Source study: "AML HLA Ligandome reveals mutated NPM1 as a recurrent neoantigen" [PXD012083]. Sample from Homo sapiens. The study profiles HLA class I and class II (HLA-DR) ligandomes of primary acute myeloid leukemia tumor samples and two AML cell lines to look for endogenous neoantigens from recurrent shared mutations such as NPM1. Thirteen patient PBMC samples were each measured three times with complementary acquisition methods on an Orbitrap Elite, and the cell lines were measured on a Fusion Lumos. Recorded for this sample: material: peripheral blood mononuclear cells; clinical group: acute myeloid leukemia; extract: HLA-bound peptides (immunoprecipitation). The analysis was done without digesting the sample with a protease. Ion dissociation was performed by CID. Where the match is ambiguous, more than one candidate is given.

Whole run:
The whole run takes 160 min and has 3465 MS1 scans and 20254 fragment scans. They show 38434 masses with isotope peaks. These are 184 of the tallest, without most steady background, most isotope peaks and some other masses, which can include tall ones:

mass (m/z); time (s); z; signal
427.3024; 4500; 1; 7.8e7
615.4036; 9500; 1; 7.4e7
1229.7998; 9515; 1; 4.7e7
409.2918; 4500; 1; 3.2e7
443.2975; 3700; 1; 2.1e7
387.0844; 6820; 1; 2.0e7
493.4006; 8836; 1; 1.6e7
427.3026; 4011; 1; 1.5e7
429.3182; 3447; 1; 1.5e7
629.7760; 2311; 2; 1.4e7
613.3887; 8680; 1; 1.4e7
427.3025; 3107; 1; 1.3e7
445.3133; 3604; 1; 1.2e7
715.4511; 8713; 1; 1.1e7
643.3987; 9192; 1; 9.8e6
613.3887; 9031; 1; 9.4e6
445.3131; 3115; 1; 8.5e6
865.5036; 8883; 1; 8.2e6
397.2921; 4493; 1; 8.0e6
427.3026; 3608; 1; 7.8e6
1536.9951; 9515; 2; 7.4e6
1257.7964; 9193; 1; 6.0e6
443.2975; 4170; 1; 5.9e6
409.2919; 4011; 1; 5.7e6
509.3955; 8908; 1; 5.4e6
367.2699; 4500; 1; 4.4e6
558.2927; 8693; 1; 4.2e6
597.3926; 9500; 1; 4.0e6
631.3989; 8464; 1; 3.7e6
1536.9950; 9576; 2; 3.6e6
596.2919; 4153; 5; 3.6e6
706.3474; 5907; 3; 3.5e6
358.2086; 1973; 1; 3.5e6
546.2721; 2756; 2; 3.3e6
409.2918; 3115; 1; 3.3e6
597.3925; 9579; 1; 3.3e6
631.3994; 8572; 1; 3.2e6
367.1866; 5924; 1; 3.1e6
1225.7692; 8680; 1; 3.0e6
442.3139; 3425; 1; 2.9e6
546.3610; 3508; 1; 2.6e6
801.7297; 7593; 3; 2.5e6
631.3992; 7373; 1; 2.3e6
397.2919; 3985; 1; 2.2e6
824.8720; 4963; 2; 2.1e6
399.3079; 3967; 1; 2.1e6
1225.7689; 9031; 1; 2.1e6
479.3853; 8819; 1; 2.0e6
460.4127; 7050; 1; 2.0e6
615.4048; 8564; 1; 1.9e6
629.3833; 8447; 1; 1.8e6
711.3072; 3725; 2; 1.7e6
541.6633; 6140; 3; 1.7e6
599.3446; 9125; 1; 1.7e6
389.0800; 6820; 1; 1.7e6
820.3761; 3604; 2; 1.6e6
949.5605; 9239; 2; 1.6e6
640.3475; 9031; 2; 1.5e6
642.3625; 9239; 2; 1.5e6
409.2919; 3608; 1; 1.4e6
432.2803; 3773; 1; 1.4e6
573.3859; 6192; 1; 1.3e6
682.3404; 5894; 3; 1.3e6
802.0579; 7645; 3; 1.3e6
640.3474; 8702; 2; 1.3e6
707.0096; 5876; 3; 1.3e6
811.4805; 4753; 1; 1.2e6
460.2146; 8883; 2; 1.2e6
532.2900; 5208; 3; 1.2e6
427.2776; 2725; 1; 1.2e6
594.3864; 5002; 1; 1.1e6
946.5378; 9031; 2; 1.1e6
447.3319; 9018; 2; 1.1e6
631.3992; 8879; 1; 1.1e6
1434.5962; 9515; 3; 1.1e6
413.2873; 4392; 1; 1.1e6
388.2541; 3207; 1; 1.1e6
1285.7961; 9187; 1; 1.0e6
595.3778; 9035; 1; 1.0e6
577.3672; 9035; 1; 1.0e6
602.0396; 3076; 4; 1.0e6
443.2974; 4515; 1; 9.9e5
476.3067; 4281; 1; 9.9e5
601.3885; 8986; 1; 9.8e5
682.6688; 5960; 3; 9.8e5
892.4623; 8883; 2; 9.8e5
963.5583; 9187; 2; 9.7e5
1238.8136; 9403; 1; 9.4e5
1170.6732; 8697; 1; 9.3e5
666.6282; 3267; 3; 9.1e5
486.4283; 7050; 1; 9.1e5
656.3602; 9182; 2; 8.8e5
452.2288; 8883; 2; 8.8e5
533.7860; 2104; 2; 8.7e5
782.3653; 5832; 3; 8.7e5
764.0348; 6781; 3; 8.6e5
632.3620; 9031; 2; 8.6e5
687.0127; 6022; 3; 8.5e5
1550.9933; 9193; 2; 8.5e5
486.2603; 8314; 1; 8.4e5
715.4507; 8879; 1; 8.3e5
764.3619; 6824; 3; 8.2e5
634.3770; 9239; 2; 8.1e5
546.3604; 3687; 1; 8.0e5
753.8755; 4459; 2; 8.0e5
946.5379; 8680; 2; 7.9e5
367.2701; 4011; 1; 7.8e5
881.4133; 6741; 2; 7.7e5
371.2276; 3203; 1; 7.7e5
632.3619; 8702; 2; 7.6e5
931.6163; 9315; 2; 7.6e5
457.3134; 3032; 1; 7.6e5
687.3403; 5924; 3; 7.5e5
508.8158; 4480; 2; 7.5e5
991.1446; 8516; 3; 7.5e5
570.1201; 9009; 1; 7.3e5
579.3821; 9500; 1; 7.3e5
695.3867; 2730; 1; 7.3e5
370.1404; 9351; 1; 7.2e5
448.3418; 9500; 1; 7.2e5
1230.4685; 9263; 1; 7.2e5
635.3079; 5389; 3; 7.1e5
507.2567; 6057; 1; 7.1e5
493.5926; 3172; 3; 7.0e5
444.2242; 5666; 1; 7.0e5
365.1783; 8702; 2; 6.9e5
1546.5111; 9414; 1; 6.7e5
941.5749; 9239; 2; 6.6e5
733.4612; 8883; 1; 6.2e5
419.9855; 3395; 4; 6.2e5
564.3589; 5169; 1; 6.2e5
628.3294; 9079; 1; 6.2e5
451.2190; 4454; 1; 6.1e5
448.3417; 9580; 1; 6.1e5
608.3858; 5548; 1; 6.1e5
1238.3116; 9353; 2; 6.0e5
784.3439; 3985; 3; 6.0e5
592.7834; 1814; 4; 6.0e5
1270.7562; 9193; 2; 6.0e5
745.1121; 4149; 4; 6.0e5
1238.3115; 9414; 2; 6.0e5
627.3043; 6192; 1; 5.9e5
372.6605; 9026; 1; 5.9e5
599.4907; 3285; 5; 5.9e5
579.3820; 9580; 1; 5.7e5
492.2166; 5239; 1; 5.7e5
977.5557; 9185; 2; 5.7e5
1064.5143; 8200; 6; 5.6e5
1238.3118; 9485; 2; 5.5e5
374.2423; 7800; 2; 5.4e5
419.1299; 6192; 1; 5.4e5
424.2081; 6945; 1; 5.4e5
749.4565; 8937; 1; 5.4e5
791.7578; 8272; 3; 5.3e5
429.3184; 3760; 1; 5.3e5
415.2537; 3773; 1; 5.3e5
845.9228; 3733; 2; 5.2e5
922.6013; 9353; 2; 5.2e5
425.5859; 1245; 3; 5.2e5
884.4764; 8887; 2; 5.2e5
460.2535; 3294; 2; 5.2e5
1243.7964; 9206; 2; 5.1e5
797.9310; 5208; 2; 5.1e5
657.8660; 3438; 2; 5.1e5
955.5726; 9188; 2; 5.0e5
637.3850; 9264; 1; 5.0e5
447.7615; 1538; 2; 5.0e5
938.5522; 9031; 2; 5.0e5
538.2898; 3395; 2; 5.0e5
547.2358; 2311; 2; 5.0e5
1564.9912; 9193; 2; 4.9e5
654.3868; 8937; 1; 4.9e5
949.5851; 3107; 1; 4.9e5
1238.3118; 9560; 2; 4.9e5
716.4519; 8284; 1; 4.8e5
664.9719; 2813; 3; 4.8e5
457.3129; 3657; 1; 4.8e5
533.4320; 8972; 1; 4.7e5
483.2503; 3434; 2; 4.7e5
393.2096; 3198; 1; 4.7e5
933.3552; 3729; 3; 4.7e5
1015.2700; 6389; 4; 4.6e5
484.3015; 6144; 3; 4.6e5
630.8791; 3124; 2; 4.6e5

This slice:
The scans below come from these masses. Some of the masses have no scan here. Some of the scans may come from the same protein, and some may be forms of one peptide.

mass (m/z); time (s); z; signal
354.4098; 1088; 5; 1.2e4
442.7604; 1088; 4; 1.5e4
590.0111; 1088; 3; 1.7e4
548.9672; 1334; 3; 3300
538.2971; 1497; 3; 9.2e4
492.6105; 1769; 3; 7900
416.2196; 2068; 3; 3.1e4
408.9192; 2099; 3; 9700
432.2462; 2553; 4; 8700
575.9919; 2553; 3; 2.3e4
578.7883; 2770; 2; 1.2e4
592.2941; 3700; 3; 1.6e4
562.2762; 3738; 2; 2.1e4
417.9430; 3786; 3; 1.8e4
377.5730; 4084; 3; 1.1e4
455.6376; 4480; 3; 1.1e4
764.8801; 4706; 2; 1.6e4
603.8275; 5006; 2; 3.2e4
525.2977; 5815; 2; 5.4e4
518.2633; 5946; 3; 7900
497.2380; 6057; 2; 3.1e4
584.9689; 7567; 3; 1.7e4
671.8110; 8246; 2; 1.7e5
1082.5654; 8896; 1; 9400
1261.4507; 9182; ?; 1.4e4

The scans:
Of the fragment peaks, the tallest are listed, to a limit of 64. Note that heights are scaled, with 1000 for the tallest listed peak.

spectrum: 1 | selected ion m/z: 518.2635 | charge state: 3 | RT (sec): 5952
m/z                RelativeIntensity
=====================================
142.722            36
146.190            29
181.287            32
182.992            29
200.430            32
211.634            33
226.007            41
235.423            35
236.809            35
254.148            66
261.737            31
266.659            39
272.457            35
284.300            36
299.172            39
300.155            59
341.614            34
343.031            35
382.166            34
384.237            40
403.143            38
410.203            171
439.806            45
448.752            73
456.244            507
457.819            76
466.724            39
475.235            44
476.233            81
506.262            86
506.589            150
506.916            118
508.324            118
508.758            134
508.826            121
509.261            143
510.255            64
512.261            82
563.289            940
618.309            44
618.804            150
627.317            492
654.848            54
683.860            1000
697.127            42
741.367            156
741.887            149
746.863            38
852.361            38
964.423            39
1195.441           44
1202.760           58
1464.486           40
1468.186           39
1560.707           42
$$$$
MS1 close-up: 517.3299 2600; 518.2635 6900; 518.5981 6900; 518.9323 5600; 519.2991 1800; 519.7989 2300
Rank 1: ADLQNDEVAFRKF
Match confidence: near certain, 99%
Lower-ranked matches: none close
From: Small ribosomal subunit protein eS1 (RPS3A, P61247)
Assignments: {"y_11++": 683.860, "y_9++": 563.289, "y_11+++": 456.244, "y_10++": 627.317, "b_4-H2O+": 410.203, "y_12++": 741.367, "y_10-NH3++": 618.804, "y_8++": 506.262, "precursor-H2O+++": 512.261, "y_7++": 448.752, "b_3+": 300.155, "y_10-H2O++": 618.309, "y_6++": 384.237}

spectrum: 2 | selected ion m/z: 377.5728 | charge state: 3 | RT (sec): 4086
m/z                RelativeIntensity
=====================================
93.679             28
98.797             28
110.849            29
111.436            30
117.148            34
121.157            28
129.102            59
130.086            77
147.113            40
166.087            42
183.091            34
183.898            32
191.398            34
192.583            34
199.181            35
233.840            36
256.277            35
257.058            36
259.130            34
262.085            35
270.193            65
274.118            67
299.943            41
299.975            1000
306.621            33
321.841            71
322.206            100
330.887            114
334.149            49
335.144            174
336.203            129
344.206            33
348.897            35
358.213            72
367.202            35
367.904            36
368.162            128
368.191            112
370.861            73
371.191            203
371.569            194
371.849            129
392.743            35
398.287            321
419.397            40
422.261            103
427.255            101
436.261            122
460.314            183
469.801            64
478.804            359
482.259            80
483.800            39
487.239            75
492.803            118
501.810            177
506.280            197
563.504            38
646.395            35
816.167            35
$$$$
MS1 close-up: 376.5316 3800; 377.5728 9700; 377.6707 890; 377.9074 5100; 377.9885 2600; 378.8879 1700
Rank 1: RLKSWSLIK
Match confidence: near certain, 99%
Lower-ranked matches: none close
From: Proline-rich protein 3 (PRR3, P79522)
Assignments: {"y_8-H2O++": 478.804, "b_3+": 398.287, "precursor-H2O+++": 371.569, "y_4+": 460.314, "b_5++": 336.203, "b_7++": 436.261, "b_8++": 492.803, "y_7-H2O++": 422.261, "b_7-H2O++": 427.255, "y_1-NH3+": 130.086, "y_6-H2O++": 358.213, "b_2+": 270.193, "y_1-H2O+": 129.102, "y_1+": 147.113, "b_8-H2O++": 483.800, "y_5+": 646.395}

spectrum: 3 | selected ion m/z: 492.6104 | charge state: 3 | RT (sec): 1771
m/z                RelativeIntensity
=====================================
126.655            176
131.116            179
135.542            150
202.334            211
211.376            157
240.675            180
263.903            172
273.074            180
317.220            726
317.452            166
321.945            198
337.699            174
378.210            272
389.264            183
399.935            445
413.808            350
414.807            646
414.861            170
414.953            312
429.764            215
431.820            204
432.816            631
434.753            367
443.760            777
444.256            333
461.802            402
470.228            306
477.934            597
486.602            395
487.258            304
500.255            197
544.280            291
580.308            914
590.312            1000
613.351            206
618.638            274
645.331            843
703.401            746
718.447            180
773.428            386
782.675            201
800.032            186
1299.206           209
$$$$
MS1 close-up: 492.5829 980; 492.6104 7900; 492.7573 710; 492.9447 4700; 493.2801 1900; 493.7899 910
Rank 1: TRTQGTKIASDGLK
Match confidence: very likely, 90%
Lower-ranked matches: none close
From: Small ribosomal subunit protein eS1 (RPS3A, P61247)
Assignments: {"y_6+": 590.312, "b_11++": 580.308, "b_6+": 645.331, "b_8++": 443.760, "y_7+": 703.401, "y_3+": 317.220, "precursor-H2O+++": 486.602, "b_7+": 773.428, "b_8-H2O++": 434.753, "b_4+": 487.258, "b_5+": 544.280, "b_7-H2O++": 378.210}

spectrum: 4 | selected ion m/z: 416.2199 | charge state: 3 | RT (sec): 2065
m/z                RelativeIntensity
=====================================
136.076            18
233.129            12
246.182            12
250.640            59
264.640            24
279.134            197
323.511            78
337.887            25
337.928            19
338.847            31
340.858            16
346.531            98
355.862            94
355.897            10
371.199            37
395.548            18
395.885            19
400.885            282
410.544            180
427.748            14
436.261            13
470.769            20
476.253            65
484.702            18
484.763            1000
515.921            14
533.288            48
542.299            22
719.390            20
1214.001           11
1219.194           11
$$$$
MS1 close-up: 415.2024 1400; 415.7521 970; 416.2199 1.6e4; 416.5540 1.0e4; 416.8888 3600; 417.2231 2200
Rank 1: YRAHGRINPY
Match confidence: near certain, 99%
Lower-ranked matches: none close
From: Large ribosomal subunit protein uL22 (RPL17, P18621)
Assignments: {"b_8++": 484.763, "y_2+": 279.134, "precursor-NH3+++": 410.544, "b_8-NH3++": 476.253, "b_9++": 533.288, "b_6++": 371.199, "b_4++": 264.640, "y_9++": 542.299, "y_6+": 719.390, "imm(Y)": 136.076, "b_7++": 427.748}

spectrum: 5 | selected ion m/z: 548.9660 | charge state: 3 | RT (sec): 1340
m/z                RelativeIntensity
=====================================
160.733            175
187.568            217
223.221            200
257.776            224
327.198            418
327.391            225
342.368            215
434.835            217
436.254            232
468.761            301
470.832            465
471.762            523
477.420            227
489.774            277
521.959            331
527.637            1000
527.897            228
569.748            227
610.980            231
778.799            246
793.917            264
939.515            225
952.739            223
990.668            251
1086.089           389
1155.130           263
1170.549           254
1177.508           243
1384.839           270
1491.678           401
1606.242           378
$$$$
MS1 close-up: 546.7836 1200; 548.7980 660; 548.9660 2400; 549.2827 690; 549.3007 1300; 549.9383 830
Rank 1: no peptide assigned

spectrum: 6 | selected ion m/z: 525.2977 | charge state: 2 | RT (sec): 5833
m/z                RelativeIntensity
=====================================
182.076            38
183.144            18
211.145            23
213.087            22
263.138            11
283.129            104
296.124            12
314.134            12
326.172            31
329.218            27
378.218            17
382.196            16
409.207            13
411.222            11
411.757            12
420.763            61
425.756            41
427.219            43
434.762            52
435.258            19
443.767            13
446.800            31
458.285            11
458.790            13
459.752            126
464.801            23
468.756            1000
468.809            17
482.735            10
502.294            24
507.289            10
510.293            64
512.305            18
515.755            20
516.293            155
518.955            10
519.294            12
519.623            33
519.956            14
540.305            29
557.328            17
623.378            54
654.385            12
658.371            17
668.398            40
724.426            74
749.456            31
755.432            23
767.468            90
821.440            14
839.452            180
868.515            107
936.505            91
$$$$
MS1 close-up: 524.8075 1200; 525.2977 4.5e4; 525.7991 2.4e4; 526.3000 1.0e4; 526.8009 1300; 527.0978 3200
Rank 1: LPDTLKVTY
Match confidence: near certain, 99%
Lower-ranked matches: none close
From: Integrin beta-2 (ITGB2, P05107)
Assignments: {"y_8++": 468.756, "y_7+": 839.452, "precursor-H2O++": 516.293, "y_8-H2O++": 459.752, "b_8+": 868.515, "y_2+": 283.129, "y_8+": 936.505, "b_7+": 767.468, "y_6+": 724.426, "y_4+": 510.293, "y_5+": 623.378, "b_8++": 434.762, "b_4+": 427.219, "b_8-H2O++": 425.756, "b_6+": 668.398, "b_3+": 326.172, "b_7-H2O+": 749.456, "b_5+": 540.305, "int(KVT)": 329.218, "b_2+": 211.145, "int(PD)": 213.087, "y_3+": 382.196, "y_7-H2O+": 821.440, "b_4-H2O+": 409.207, "int(PDT-H2O)": 296.124, "int(PDT)": 314.134, "int(PDTLKV)": 654.385, "y_7-H2O++": 411.222}

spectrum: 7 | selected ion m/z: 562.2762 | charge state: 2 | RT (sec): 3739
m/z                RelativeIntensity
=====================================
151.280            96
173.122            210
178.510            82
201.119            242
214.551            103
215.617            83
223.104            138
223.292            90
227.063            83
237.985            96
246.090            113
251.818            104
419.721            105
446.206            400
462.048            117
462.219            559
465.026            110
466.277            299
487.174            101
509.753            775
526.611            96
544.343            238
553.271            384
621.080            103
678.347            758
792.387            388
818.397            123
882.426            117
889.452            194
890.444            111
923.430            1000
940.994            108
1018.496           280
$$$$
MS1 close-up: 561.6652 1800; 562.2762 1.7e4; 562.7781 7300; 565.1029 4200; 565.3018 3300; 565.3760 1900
Rank 1: TVMNPKFAES
Match confidence: near certain, 99%
Lower-ranked matches: none close
From: Integrin beta-2 (ITGB2, P05107)
Assignments: {"y_8+": 923.430, "b_9++": 509.753, "y_6+": 678.347, "y_8++": 462.219, "b_4+": 446.206, "y_7+": 792.387, "precursor-H2O++": 553.271, "b_9+": 1018.496, "b_2+": 201.119, "b_8+": 889.452, "int(MN)": 246.090}

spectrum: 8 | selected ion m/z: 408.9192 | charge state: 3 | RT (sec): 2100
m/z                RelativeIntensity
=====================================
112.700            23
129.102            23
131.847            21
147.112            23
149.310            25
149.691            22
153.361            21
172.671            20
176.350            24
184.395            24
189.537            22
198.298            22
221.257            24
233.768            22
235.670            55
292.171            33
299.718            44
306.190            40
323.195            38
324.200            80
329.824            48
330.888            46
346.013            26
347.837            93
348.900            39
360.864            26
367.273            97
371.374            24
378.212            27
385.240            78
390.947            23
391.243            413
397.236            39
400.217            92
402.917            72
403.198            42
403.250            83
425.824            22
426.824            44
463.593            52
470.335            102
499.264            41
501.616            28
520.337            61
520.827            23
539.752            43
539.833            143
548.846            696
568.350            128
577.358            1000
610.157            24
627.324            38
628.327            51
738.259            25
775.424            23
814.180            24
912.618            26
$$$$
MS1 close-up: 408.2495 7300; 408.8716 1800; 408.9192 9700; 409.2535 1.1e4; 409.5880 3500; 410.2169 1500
Rank 1: AGGGRIDKPILK
Match confidence: near certain, 99%
Lower-ranked matches: none close
From: Large ribosomal subunit protein uL2 (RPL8, P62917)
Assignments: {"y_11++": 577.358, "y_10++": 548.846, "y_11-H2O++": 568.350, "y_4+": 470.335, "precursor-H2O+++ iso1": 403.250, "y_11+++": 385.240, "precursor-H2O+++": 402.917, "y_9++": 520.337, "y_4++": 235.670, "y_5++": 299.718, "b_7+": 627.324, "b_8++": 378.212, "y_1+": 147.112, "y_1-H2O+": 129.102}

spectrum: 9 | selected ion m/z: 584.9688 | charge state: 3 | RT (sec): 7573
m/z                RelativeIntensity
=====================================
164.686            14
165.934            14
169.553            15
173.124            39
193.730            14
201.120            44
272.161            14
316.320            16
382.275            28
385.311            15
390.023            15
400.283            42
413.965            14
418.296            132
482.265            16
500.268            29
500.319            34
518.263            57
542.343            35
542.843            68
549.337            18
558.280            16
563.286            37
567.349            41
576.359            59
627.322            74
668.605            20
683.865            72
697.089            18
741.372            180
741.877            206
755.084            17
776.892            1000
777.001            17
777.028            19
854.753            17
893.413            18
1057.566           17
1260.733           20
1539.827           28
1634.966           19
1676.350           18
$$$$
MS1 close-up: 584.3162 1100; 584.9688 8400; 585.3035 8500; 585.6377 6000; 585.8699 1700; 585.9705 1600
Compared with scan 1, the neutral mass is about 200.12 Da heavier. Recurring here: that scan's y_9++, y_10++, y_11++ and y_12++. Shifted by that mass: that scan's b_3+ to 500.268 (b_5+ here).
Rank 1: SLADLQNDEVAFRKF
Match confidence: very likely, 90%
Lower-ranked matches: none close
From: Small ribosomal subunit protein eS1 (RPS3A, P61247)
Assignments: {"y_13++": 776.892, "y_12++ iso1": 741.877, "y_12++": 741.372, "y_10++": 627.322, "y_11++": 683.865, "y_13+++": 518.263, "b_2+": 201.120, "y_9++": 563.286, "b_5+": 500.268, "b_5-H2O+": 482.265, "b_3+": 272.161}

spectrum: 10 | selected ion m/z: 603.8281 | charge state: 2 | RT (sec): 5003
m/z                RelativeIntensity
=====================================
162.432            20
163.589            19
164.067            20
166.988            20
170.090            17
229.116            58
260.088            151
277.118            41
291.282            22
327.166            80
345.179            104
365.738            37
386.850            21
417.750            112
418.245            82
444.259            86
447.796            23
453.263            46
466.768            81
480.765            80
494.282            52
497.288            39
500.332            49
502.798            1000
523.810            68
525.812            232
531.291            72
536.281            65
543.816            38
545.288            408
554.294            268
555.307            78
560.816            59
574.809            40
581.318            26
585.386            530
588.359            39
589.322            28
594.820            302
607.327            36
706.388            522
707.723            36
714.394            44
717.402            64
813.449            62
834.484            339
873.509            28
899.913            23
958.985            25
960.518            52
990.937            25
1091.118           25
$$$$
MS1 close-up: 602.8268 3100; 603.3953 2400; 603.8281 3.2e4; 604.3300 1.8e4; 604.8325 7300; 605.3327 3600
Rank 1: SDGLKGRVFEV
Match confidence: near certain, 99%
Lower-ranked matches: none close
From: Small ribosomal subunit protein eS1 (RPS3A, P61247)
Assignments: {"y_9++": 502.798, "y_6+": 706.388, "b_10++": 545.288, "y_7+": 834.484, "precursor-H2O++": 594.820, "b_3+": 260.088, "y_7++": 417.750, "y_6-NH3++": 345.179, "b_9++": 480.765, "b_10-H2O++": 536.281, "b_8+": 813.449, "y_2-H2O+": 229.116, "b_9+": 960.518, "y_9-NH3++": 494.282, "b_7+": 714.394, "int(FE)": 277.118}

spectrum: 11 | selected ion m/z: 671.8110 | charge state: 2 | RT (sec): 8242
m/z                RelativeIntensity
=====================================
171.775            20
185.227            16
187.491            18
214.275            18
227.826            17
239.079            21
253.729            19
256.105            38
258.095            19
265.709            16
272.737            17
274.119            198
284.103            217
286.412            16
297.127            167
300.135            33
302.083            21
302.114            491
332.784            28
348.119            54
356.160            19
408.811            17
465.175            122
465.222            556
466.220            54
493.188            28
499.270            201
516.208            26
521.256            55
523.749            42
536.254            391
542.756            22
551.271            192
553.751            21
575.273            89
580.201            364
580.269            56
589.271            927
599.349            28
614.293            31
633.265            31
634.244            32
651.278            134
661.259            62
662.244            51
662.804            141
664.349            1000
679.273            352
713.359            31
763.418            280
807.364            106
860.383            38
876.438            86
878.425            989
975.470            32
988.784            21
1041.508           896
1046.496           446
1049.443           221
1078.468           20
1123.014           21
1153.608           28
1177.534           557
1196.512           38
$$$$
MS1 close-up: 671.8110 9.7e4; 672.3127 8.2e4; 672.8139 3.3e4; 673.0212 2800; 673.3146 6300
Rank 1: DWYDVKAPAMF
Match confidence: near certain, 99%
Lower-ranked matches: none close
From: Small ribosomal subunit protein eS1 (RPS3A, P61247)
Assignments: {"y_6+": 664.349, "b_10++": 589.271, "y_9+": 1041.508, "b_10+": 1177.534, "b_2+": 302.114, "b_9+": 1046.496, "y_5+": 536.254, "b_4+": 580.201, "b_5+": 679.273, "y_7+": 763.418, "b_2-H2O+": 284.103, "a_2+": 274.119, "y_2+": 297.127, "precursor-H2O++": 662.804, "a_5+": 651.278, "b_3+": 465.175, "b_6+": 807.364, "b_5-H2O+": 661.259, "b_10-H2O++": 580.269, "y_9++": 521.256, "b_9++": 523.749, "int(PAM)": 300.135, "y_10++": 614.293}

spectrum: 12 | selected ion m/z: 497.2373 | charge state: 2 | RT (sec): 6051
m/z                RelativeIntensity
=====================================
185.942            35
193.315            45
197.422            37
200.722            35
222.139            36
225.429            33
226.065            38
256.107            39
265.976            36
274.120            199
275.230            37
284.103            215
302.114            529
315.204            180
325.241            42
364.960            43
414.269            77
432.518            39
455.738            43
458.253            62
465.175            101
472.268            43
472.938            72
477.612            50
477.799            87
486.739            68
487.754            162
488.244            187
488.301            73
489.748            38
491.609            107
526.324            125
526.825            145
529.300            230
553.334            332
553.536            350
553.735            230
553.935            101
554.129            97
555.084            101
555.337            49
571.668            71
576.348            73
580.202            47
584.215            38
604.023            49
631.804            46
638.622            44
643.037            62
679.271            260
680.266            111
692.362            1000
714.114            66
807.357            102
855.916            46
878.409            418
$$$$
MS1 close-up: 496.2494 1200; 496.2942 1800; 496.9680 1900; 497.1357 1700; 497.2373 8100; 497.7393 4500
Against scan 11, the neutral mass is about 349.15 Da lighter. Shared peaks include scan 11's b_2+, b_3+, b_4+, b_5+ and b_6+. Shifted by that mass: scan 11's y_6+ to 315.204 (y_3+ here), y_7+ to 414.269 (y_4+ here), y_9+ to 692.362 (y_6+ here).
Rank 1: DWYDVKAP
Match confidence: near certain, 99%
Lower-ranked matches: none close
From: Small ribosomal subunit protein eS1 (RPS3A, P61247)
Assignments: {"y_6+": 692.362, "b_2+": 302.114, "b_7+": 878.409, "b_5+": 679.271, "y_5+": 529.300, "b_2-H2O+": 284.103, "a_2+": 274.120, "y_3+": 315.204, "b_6+": 807.357, "b_3+": 465.175, "y_4+": 414.269, "b_4+": 580.202}

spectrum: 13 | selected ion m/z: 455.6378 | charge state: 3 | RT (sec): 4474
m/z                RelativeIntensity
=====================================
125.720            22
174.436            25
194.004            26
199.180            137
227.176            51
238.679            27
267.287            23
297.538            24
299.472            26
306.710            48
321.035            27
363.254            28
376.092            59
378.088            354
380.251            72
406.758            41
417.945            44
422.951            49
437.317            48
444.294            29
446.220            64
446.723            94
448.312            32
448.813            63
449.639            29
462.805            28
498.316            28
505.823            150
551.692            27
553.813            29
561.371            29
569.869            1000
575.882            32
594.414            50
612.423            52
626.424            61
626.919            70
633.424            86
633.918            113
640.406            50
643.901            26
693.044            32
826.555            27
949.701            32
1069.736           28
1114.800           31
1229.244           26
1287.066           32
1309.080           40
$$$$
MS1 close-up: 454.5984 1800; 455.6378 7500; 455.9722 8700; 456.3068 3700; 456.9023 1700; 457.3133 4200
Rank 1: LIKDGLIIRKPV
Match confidence: near certain, 99%
Lower-ranked matches: none close
From: Large ribosomal subunit protein eL19 (RPL19, P84098)
Assignments: {"y_10++": 569.869, "y_9++": 505.823, "a_2+": 199.180, "y_10+++": 380.251, "y_5+": 612.423, "b_2+": 227.176, "b_6+": 640.406, "y_5++": 306.710, "y_11+++": 417.945, "b_10++": 575.882, "y_8++": 448.312, "precursor-H2O+++": 449.639, "y_6++": 363.254}

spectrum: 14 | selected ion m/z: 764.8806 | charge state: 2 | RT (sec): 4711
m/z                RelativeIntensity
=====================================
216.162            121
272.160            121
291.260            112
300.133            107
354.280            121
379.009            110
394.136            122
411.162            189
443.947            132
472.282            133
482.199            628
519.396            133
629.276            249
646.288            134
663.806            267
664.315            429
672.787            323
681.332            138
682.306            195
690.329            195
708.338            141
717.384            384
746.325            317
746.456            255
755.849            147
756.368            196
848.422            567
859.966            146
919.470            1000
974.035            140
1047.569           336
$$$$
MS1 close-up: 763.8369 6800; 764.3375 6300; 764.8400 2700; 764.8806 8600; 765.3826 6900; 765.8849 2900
Rank 1: (-17.03)-QANNAKAMSARAEAI
Match confidence: very likely, 90%
Lower-ranked matches: none close
From: Large ribosomal subunit protein eL29 (RPL29, P47914)
Assignments: {"y_9+": 919.470, "b_5+": 482.199, "y_8+": 848.422, "b_7-NH3+": 664.315, "y_7+": 717.384, "y_10+": 1047.569, "b_13++": 663.806, "precursor-NH3++": 756.368, "b_14-H2O++": 690.329, "b_4+": 411.162, "b_7+": 681.332, "b_4-NH3+": 394.136}

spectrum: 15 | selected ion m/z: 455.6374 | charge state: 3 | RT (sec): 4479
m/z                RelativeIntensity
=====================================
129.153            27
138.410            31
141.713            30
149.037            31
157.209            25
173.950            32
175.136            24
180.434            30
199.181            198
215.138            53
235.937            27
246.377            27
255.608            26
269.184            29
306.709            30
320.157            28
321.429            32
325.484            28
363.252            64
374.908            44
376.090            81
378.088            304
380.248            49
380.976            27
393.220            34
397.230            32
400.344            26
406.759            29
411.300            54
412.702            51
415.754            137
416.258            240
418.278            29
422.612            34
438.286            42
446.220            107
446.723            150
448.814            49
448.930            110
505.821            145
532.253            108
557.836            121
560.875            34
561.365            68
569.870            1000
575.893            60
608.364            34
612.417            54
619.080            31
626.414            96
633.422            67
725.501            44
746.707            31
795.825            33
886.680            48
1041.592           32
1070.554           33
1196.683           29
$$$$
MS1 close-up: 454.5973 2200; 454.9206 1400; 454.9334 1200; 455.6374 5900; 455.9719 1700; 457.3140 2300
Same precursor as scan 13 and at about the same time. The peaks in common include scan 13's b_10++, y_5+, y_5++, y_6++, y_9++, y_10++ and y_10+++.
Rank 1: LIKDGLIIRKPV
Match confidence: near certain, 99%
Lower-ranked matches: none close
From: Large ribosomal subunit protein eL19 (RPL19, P84098)
Assignments: {"y_10++": 569.870, "a_2+": 199.181, "y_9++": 505.821, "y_11++": 626.414, "y_10-NH3++": 561.365, "y_6++": 363.252, "b_10++": 575.893, "y_5+": 612.417, "y_2+": 215.138, "y_10+++": 380.248, "y_6+": 725.501, "y_10-H2O++": 560.875, "y_5++": 306.709}

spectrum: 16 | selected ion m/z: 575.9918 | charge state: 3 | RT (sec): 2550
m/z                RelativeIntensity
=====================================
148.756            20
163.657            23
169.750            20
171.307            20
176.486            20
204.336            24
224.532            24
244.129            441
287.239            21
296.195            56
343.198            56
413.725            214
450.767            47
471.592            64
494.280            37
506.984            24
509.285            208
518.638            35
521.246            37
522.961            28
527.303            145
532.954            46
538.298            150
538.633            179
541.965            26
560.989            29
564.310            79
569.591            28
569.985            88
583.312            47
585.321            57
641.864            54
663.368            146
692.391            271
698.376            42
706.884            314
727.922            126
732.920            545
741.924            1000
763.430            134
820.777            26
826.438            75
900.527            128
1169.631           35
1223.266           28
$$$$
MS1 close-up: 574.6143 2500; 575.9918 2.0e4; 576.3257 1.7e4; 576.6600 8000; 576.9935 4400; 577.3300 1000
Rank 1: LSISGKRSAPGGGSKVPQ
Match confidence: very likely, 90%
Lower-ranked matches: none close
From: Nucleophosmin (NPM1, P06748)
Assignments: {"b_16++": 741.924, "b_16-H2O++": 732.920, "y_2+": 244.129, "y_15++": 706.884, "b_15++": 692.391, "y_9++": 413.725, "y_16+++": 509.285, "y_17+++ iso1": 538.633, "y_17+++": 538.298, "y_14++": 663.368, "y_16++": 763.430, "b_9+": 900.527, "precursor-H2O+++": 569.985, "y_9+": 826.438, "y_15+++": 471.592, "b_3-H2O+": 296.195, "y_3+": 343.198, "b_9++": 450.767, "y_15-NH3++": 698.376}

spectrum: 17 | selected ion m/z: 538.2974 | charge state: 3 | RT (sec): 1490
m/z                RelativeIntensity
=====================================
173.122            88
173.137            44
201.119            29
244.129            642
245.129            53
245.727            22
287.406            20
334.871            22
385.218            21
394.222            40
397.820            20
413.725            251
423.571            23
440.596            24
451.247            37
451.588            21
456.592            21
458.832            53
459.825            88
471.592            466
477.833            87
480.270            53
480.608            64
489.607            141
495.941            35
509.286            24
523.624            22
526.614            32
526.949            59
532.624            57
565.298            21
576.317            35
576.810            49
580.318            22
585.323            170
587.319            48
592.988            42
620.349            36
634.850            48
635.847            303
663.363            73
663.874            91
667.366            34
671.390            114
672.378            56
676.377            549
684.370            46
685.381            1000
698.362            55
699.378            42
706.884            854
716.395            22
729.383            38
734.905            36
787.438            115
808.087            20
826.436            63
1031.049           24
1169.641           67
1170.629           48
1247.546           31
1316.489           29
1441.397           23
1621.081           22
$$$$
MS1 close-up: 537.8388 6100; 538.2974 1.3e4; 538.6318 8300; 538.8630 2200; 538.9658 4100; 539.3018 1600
Against scan 16, this peptide measures about 113.08 Da lighter. Shared peaks include scan 16's y_2+, y_9+, y_9++, y_14++, y_15++, y_15+++ and y_16+++. Shifted by that mass, divided by the ion's charge: that scan's b_9+ to 787.438 (b_8+ here), b_9++ to 394.222 (b_8++ here), b_15++ to 635.847 (b_14++ here), b_16++ to 685.381 (b_15++ here).
Rank 1: SISGKRSAPGGGSKVPQ
Match confidence: near certain, 99%
Lower-ranked matches: none close
From: Nucleophosmin (NPM1, P06748)
Assignments: {"b_15++": 685.381, "y_15++": 706.884, "y_2+": 244.129, "b_15-H2O++": 676.377, "y_15+++": 471.592, "b_14++": 635.847, "y_9++": 413.725, "b_8+": 787.438, "y_14++": 663.363, "y_9+": 826.436, "precursor-NH3+++": 532.624, "y_7+": 672.378, "y_15-NH3++": 698.362, "y_13++": 634.850, "b_7-NH3+": 699.378, "b_8++": 394.222, "y_8+": 729.383, "y_16+++": 509.286, "b_7+": 716.395, "b_8-H2O++": 385.218}

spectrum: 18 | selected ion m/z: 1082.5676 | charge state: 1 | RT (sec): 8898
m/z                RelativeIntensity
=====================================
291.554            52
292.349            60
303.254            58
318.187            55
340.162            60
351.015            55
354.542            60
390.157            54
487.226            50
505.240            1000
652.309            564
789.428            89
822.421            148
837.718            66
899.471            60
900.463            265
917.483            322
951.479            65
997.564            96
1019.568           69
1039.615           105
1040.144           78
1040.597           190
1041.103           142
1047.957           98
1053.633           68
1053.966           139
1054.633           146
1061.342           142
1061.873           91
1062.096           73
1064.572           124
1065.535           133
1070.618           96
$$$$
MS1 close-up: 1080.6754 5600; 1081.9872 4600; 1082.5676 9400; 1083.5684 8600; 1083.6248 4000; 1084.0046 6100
Rank 1: IFGIFPNQF
Match confidence: near certain, 99%
Lower-ranked matches: none close
From: Probable phospholipid-transporting ATPase IM (ATP8B4, Q8TF62)
Assignments: {"y_4+": 505.240, "y_5+": 652.309, "b_8+": 917.483, "b_8-NH3+": 900.463, "y_7+": 822.421, "precursor-NH3+": 1065.535, "precursor-H2O+": 1064.572, "b_7+": 789.428, "b_8-H2O+": 899.471, "int(PNQ)": 340.162, "b_3+": 318.187, "y_4-H2O+": 487.226}

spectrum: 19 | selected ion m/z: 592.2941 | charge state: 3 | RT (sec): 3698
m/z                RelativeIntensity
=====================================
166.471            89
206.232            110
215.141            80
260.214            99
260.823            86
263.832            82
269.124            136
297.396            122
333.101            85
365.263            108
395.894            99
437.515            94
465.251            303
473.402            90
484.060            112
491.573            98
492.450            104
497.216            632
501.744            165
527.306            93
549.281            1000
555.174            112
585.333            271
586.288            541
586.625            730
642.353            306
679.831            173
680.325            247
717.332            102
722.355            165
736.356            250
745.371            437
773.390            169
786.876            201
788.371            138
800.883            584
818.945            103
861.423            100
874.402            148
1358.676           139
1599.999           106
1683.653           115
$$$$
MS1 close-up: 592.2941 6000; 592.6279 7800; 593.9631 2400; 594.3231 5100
Rank 1: ERMGSGVERMGPAIER
Match confidence: near certain, 99%
Lower-ranked matches: none close
From: Heterogeneous nuclear ribonucleoprotein M (HNRNPM, P52272)
Assignments: {"y_15+++": 549.281, "precursor-NH3+++": 586.625, "b_15++": 800.883, "precursor-H2O+++": 586.288, "y_14++": 745.371, "y_6+": 642.353, "y_8++": 465.251, "y_5+": 585.333, "b_14++": 736.356, "y_7+": 773.390, "b_9++": 501.744, "y_13+": 1358.676, "b_2-NH3+": 269.124, "b_7+": 717.332}

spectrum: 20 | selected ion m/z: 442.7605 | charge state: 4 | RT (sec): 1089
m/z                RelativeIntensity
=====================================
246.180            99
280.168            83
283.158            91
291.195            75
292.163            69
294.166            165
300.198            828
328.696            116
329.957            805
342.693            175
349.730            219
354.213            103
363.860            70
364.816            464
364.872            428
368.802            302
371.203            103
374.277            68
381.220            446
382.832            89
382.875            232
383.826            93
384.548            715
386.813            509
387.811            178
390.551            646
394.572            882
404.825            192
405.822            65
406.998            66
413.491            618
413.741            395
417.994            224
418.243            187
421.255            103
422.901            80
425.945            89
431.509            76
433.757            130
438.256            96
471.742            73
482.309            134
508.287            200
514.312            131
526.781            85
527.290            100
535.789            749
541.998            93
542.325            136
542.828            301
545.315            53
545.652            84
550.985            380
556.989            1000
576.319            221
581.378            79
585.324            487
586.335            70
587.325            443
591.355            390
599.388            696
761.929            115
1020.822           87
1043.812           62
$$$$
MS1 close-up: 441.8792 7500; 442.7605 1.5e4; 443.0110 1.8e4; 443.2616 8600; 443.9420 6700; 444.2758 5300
Rank 1: SGKRSAPGGGSKVPQKKV
Match confidence: near certain, 99%
Lower-ranked matches: none close
From: Nucleophosmin (NPM1, P06748)
Assignments: {"y_12+++": 394.572, "y_5++": 300.198, "b_12++": 535.789, "y_5+": 599.388, "b_13+++": 390.551, "b_13++": 585.324, "b_6+": 587.325, "y_12++": 591.355, "b_17+++": 550.985, "y_11++": 542.828, "b_13-H2O++": 576.319, "y_6++": 349.730, "b_16+++": 508.287, "b_7++": 342.693, "b_6++": 294.166, "int(PQKK)": 482.309, "y_10++": 514.312, "b_16++": 761.929, "b_8++": 371.203, "int(PQK)": 354.213, "y_2+": 246.180, "precursor-H2O++++": 438.256, "y_16+++": 541.998, "b_12-H2O++": 526.781, "b_14+++": 422.901, "b_11++": 471.742, "y_3+": 374.277}

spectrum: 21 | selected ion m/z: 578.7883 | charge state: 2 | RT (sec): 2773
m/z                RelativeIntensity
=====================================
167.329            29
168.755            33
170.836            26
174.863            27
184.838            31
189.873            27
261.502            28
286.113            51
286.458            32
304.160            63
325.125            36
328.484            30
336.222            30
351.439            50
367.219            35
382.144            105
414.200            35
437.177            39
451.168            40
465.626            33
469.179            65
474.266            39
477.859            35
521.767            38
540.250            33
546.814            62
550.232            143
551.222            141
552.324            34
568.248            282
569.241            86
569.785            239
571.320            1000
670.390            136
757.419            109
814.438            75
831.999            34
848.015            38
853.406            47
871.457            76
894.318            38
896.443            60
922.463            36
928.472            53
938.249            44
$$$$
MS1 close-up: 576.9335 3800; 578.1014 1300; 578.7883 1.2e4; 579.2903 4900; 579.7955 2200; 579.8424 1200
Rank 1: GGGGGGGSVPGIER
Match confidence: near certain, 99%
Lower-ranked matches: none close
From: Heterogeneous nuclear ribonucleoprotein M (HNRNPM, P52272)
Assignments: {"y_5+": 571.320, "b_9-H2O+": 568.248, "precursor-H2O++": 569.785, "y_6+": 670.390, "y_7+": 757.419, "b_7-H2O+": 382.144, "y_9+": 871.457, "y_8+": 814.438, "b_8-H2O+": 469.179, "y_2+": 304.160, "y_10+": 928.472, "b_5+": 286.113, "b_12+": 853.406, "y_4+": 474.266, "y_12++": 521.767, "b_6-H2O+": 325.125}

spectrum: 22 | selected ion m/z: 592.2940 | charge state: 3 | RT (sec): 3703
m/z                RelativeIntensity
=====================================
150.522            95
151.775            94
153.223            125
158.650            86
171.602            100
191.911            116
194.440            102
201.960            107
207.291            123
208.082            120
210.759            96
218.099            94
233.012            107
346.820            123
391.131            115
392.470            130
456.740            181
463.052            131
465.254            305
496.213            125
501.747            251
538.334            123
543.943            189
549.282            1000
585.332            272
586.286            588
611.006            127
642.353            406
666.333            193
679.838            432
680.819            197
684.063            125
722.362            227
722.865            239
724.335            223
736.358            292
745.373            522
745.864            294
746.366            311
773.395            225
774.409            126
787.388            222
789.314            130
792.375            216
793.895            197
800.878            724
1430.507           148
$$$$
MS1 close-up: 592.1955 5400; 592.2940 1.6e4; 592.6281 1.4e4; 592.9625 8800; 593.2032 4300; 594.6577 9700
The same precursor as scan 19 and at about the same time. Shared peaks include scan 19's b_14++, b_15++, y_5+, y_6+, y_7+, y_8++, y_14++ and y_15+++.
Rank 1: ERMGSGVERMGPAIER
Match confidence: near certain, 99%
Lower-ranked matches: none close
From: Heterogeneous nuclear ribonucleoprotein M (HNRNPM, P52272)
Assignments: {"y_15+++": 549.282, "b_15++": 800.878, "precursor-H2O+++": 586.286, "y_14++": 745.373, "y_13++": 679.838, "y_6+": 642.353, "y_8++": 465.254, "b_14++": 736.358, "y_5+": 585.332, "b_9++": 501.747, "y_7+": 773.395, "b_15-NH3++": 792.375, "y_8-NH3++": 456.740}

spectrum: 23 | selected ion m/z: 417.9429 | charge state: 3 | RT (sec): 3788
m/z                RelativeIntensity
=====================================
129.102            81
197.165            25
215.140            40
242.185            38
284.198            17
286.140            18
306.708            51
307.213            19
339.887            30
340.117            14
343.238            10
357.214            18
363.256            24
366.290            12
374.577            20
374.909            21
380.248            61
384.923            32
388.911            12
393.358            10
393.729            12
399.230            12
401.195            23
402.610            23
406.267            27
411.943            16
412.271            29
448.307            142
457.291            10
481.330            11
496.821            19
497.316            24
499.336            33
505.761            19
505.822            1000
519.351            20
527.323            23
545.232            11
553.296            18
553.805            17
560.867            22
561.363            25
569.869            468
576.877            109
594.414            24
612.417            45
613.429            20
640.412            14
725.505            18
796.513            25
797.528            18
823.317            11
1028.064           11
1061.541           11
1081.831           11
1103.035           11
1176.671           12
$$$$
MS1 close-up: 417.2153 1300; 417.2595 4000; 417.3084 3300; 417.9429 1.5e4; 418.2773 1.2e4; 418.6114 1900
Compared with scan 15, the neutral mass is about 113.08 Da lighter. Shared peaks include that scan's y_2+, y_5+, y_5++, y_6+, y_6++, y_9++, y_10++ and y_10+++. Shifted by that mass, divided by the ion's charge: scan 15's b_10++ to 519.351 (b_9++ here).
Rank 1: IKDGLIIRKPV
Match confidence: near certain, 99%
Lower-ranked matches: none close
From: Large ribosomal subunit protein eL19 (RPL19, P84098)
Assignments: {"y_9++": 505.822, "y_10++": 569.869, "y_8++": 448.307, "y_10+++": 380.248, "y_5++": 306.708, "y_5+": 612.417, "y_2+": 215.140, "b_2+": 242.185, "y_4+": 499.336, "precursor-NH3+++": 412.271, "y_10-NH3++": 561.363, "y_6++": 363.256, "y_9-NH3++": 497.316, "b_5+": 527.323, "y_10-H2O++": 560.867, "b_9++": 519.351, "y_9-H2O++": 496.821, "int(DGL)": 286.140, "b_3+": 357.214, "y_6+": 725.505, "int(GLI)": 284.198, "precursor-H2O+++": 411.943, "b_6+": 640.412, "y_3+": 343.238}

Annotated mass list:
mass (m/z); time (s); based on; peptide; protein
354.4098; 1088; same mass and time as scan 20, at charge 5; SGKRSAPGGGSKVPQKKV; NPM1
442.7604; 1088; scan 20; SGKRSAPGGGSKVPQKKV; NPM1
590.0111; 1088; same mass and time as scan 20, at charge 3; SGKRSAPGGGSKVPQKKV; NPM1
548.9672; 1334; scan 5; unlabelled; -
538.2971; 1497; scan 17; SISGKRSAPGGGSKVPQ; NPM1
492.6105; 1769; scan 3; TRTQGTKIASDGLK; RPS3A
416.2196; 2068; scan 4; YRAHGRINPY; RPL17
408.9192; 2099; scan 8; AGGGRIDKPILK; RPL8
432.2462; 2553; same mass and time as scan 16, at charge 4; LSISGKRSAPGGGSKVPQ; NPM1
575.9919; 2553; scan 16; LSISGKRSAPGGGSKVPQ; NPM1
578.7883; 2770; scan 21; GGGGGGGSVPGIER; HNRNPM
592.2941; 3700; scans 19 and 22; ERMGSGVERMGPAIER; HNRNPM
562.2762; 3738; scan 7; TVMNPKFAES; ITGB2
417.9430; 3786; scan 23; IKDGLIIRKPV; RPL19
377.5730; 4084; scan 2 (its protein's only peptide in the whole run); RLKSWSLIK; PRR3 (rests on one peptide)
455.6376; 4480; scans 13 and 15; LIKDGLIIRKPV; RPL19
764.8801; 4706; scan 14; (-17.03)-QANNAKAMSARAEAI; RPL29
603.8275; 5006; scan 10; SDGLKGRVFEV; RPS3A
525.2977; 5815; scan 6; LPDTLKVTY; ITGB2
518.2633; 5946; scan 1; ADLQNDEVAFRKF; RPS3A
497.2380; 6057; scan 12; DWYDVKAP; RPS3A
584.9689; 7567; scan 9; SLADLQNDEVAFRKF; RPS3A
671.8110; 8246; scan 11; DWYDVKAPAMF; RPS3A
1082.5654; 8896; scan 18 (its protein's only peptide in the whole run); IFGIFPNQF; ATP8B4 (rests on one peptide)
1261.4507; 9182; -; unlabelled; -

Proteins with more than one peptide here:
- Scans 1, 3, 9, 10, 11 and 12: 6 peptides of Small ribosomal subunit protein eS1 (RPS3A, P61247). These scans cover residues 29-39 and 50-84 of its 264 residues.
- Scans 6 and 7: 2 peptides of Integrin beta-2 (ITGB2, P05107). These scans cover residues 374-382 and 760-769 of its 769 residues.
- Scans 13, 15 and 23: 2 peptides of Large ribosomal subunit protein eL19 (RPL19, P84098). These scans cover residues 44-55 of its 196 residues.
- Scans 16, 17 and 20: 3 peptides of Nucleophosmin (NPM1, P06748). These scans cover residues 136-156 of its 294 residues.
- Scans 19, 21 and 22: 2 peptides of Heterogeneous nuclear ribonucleoprotein M (HNRNPM, P52272). These scans cover residues 390-403 and 509-524 of its 730 residues.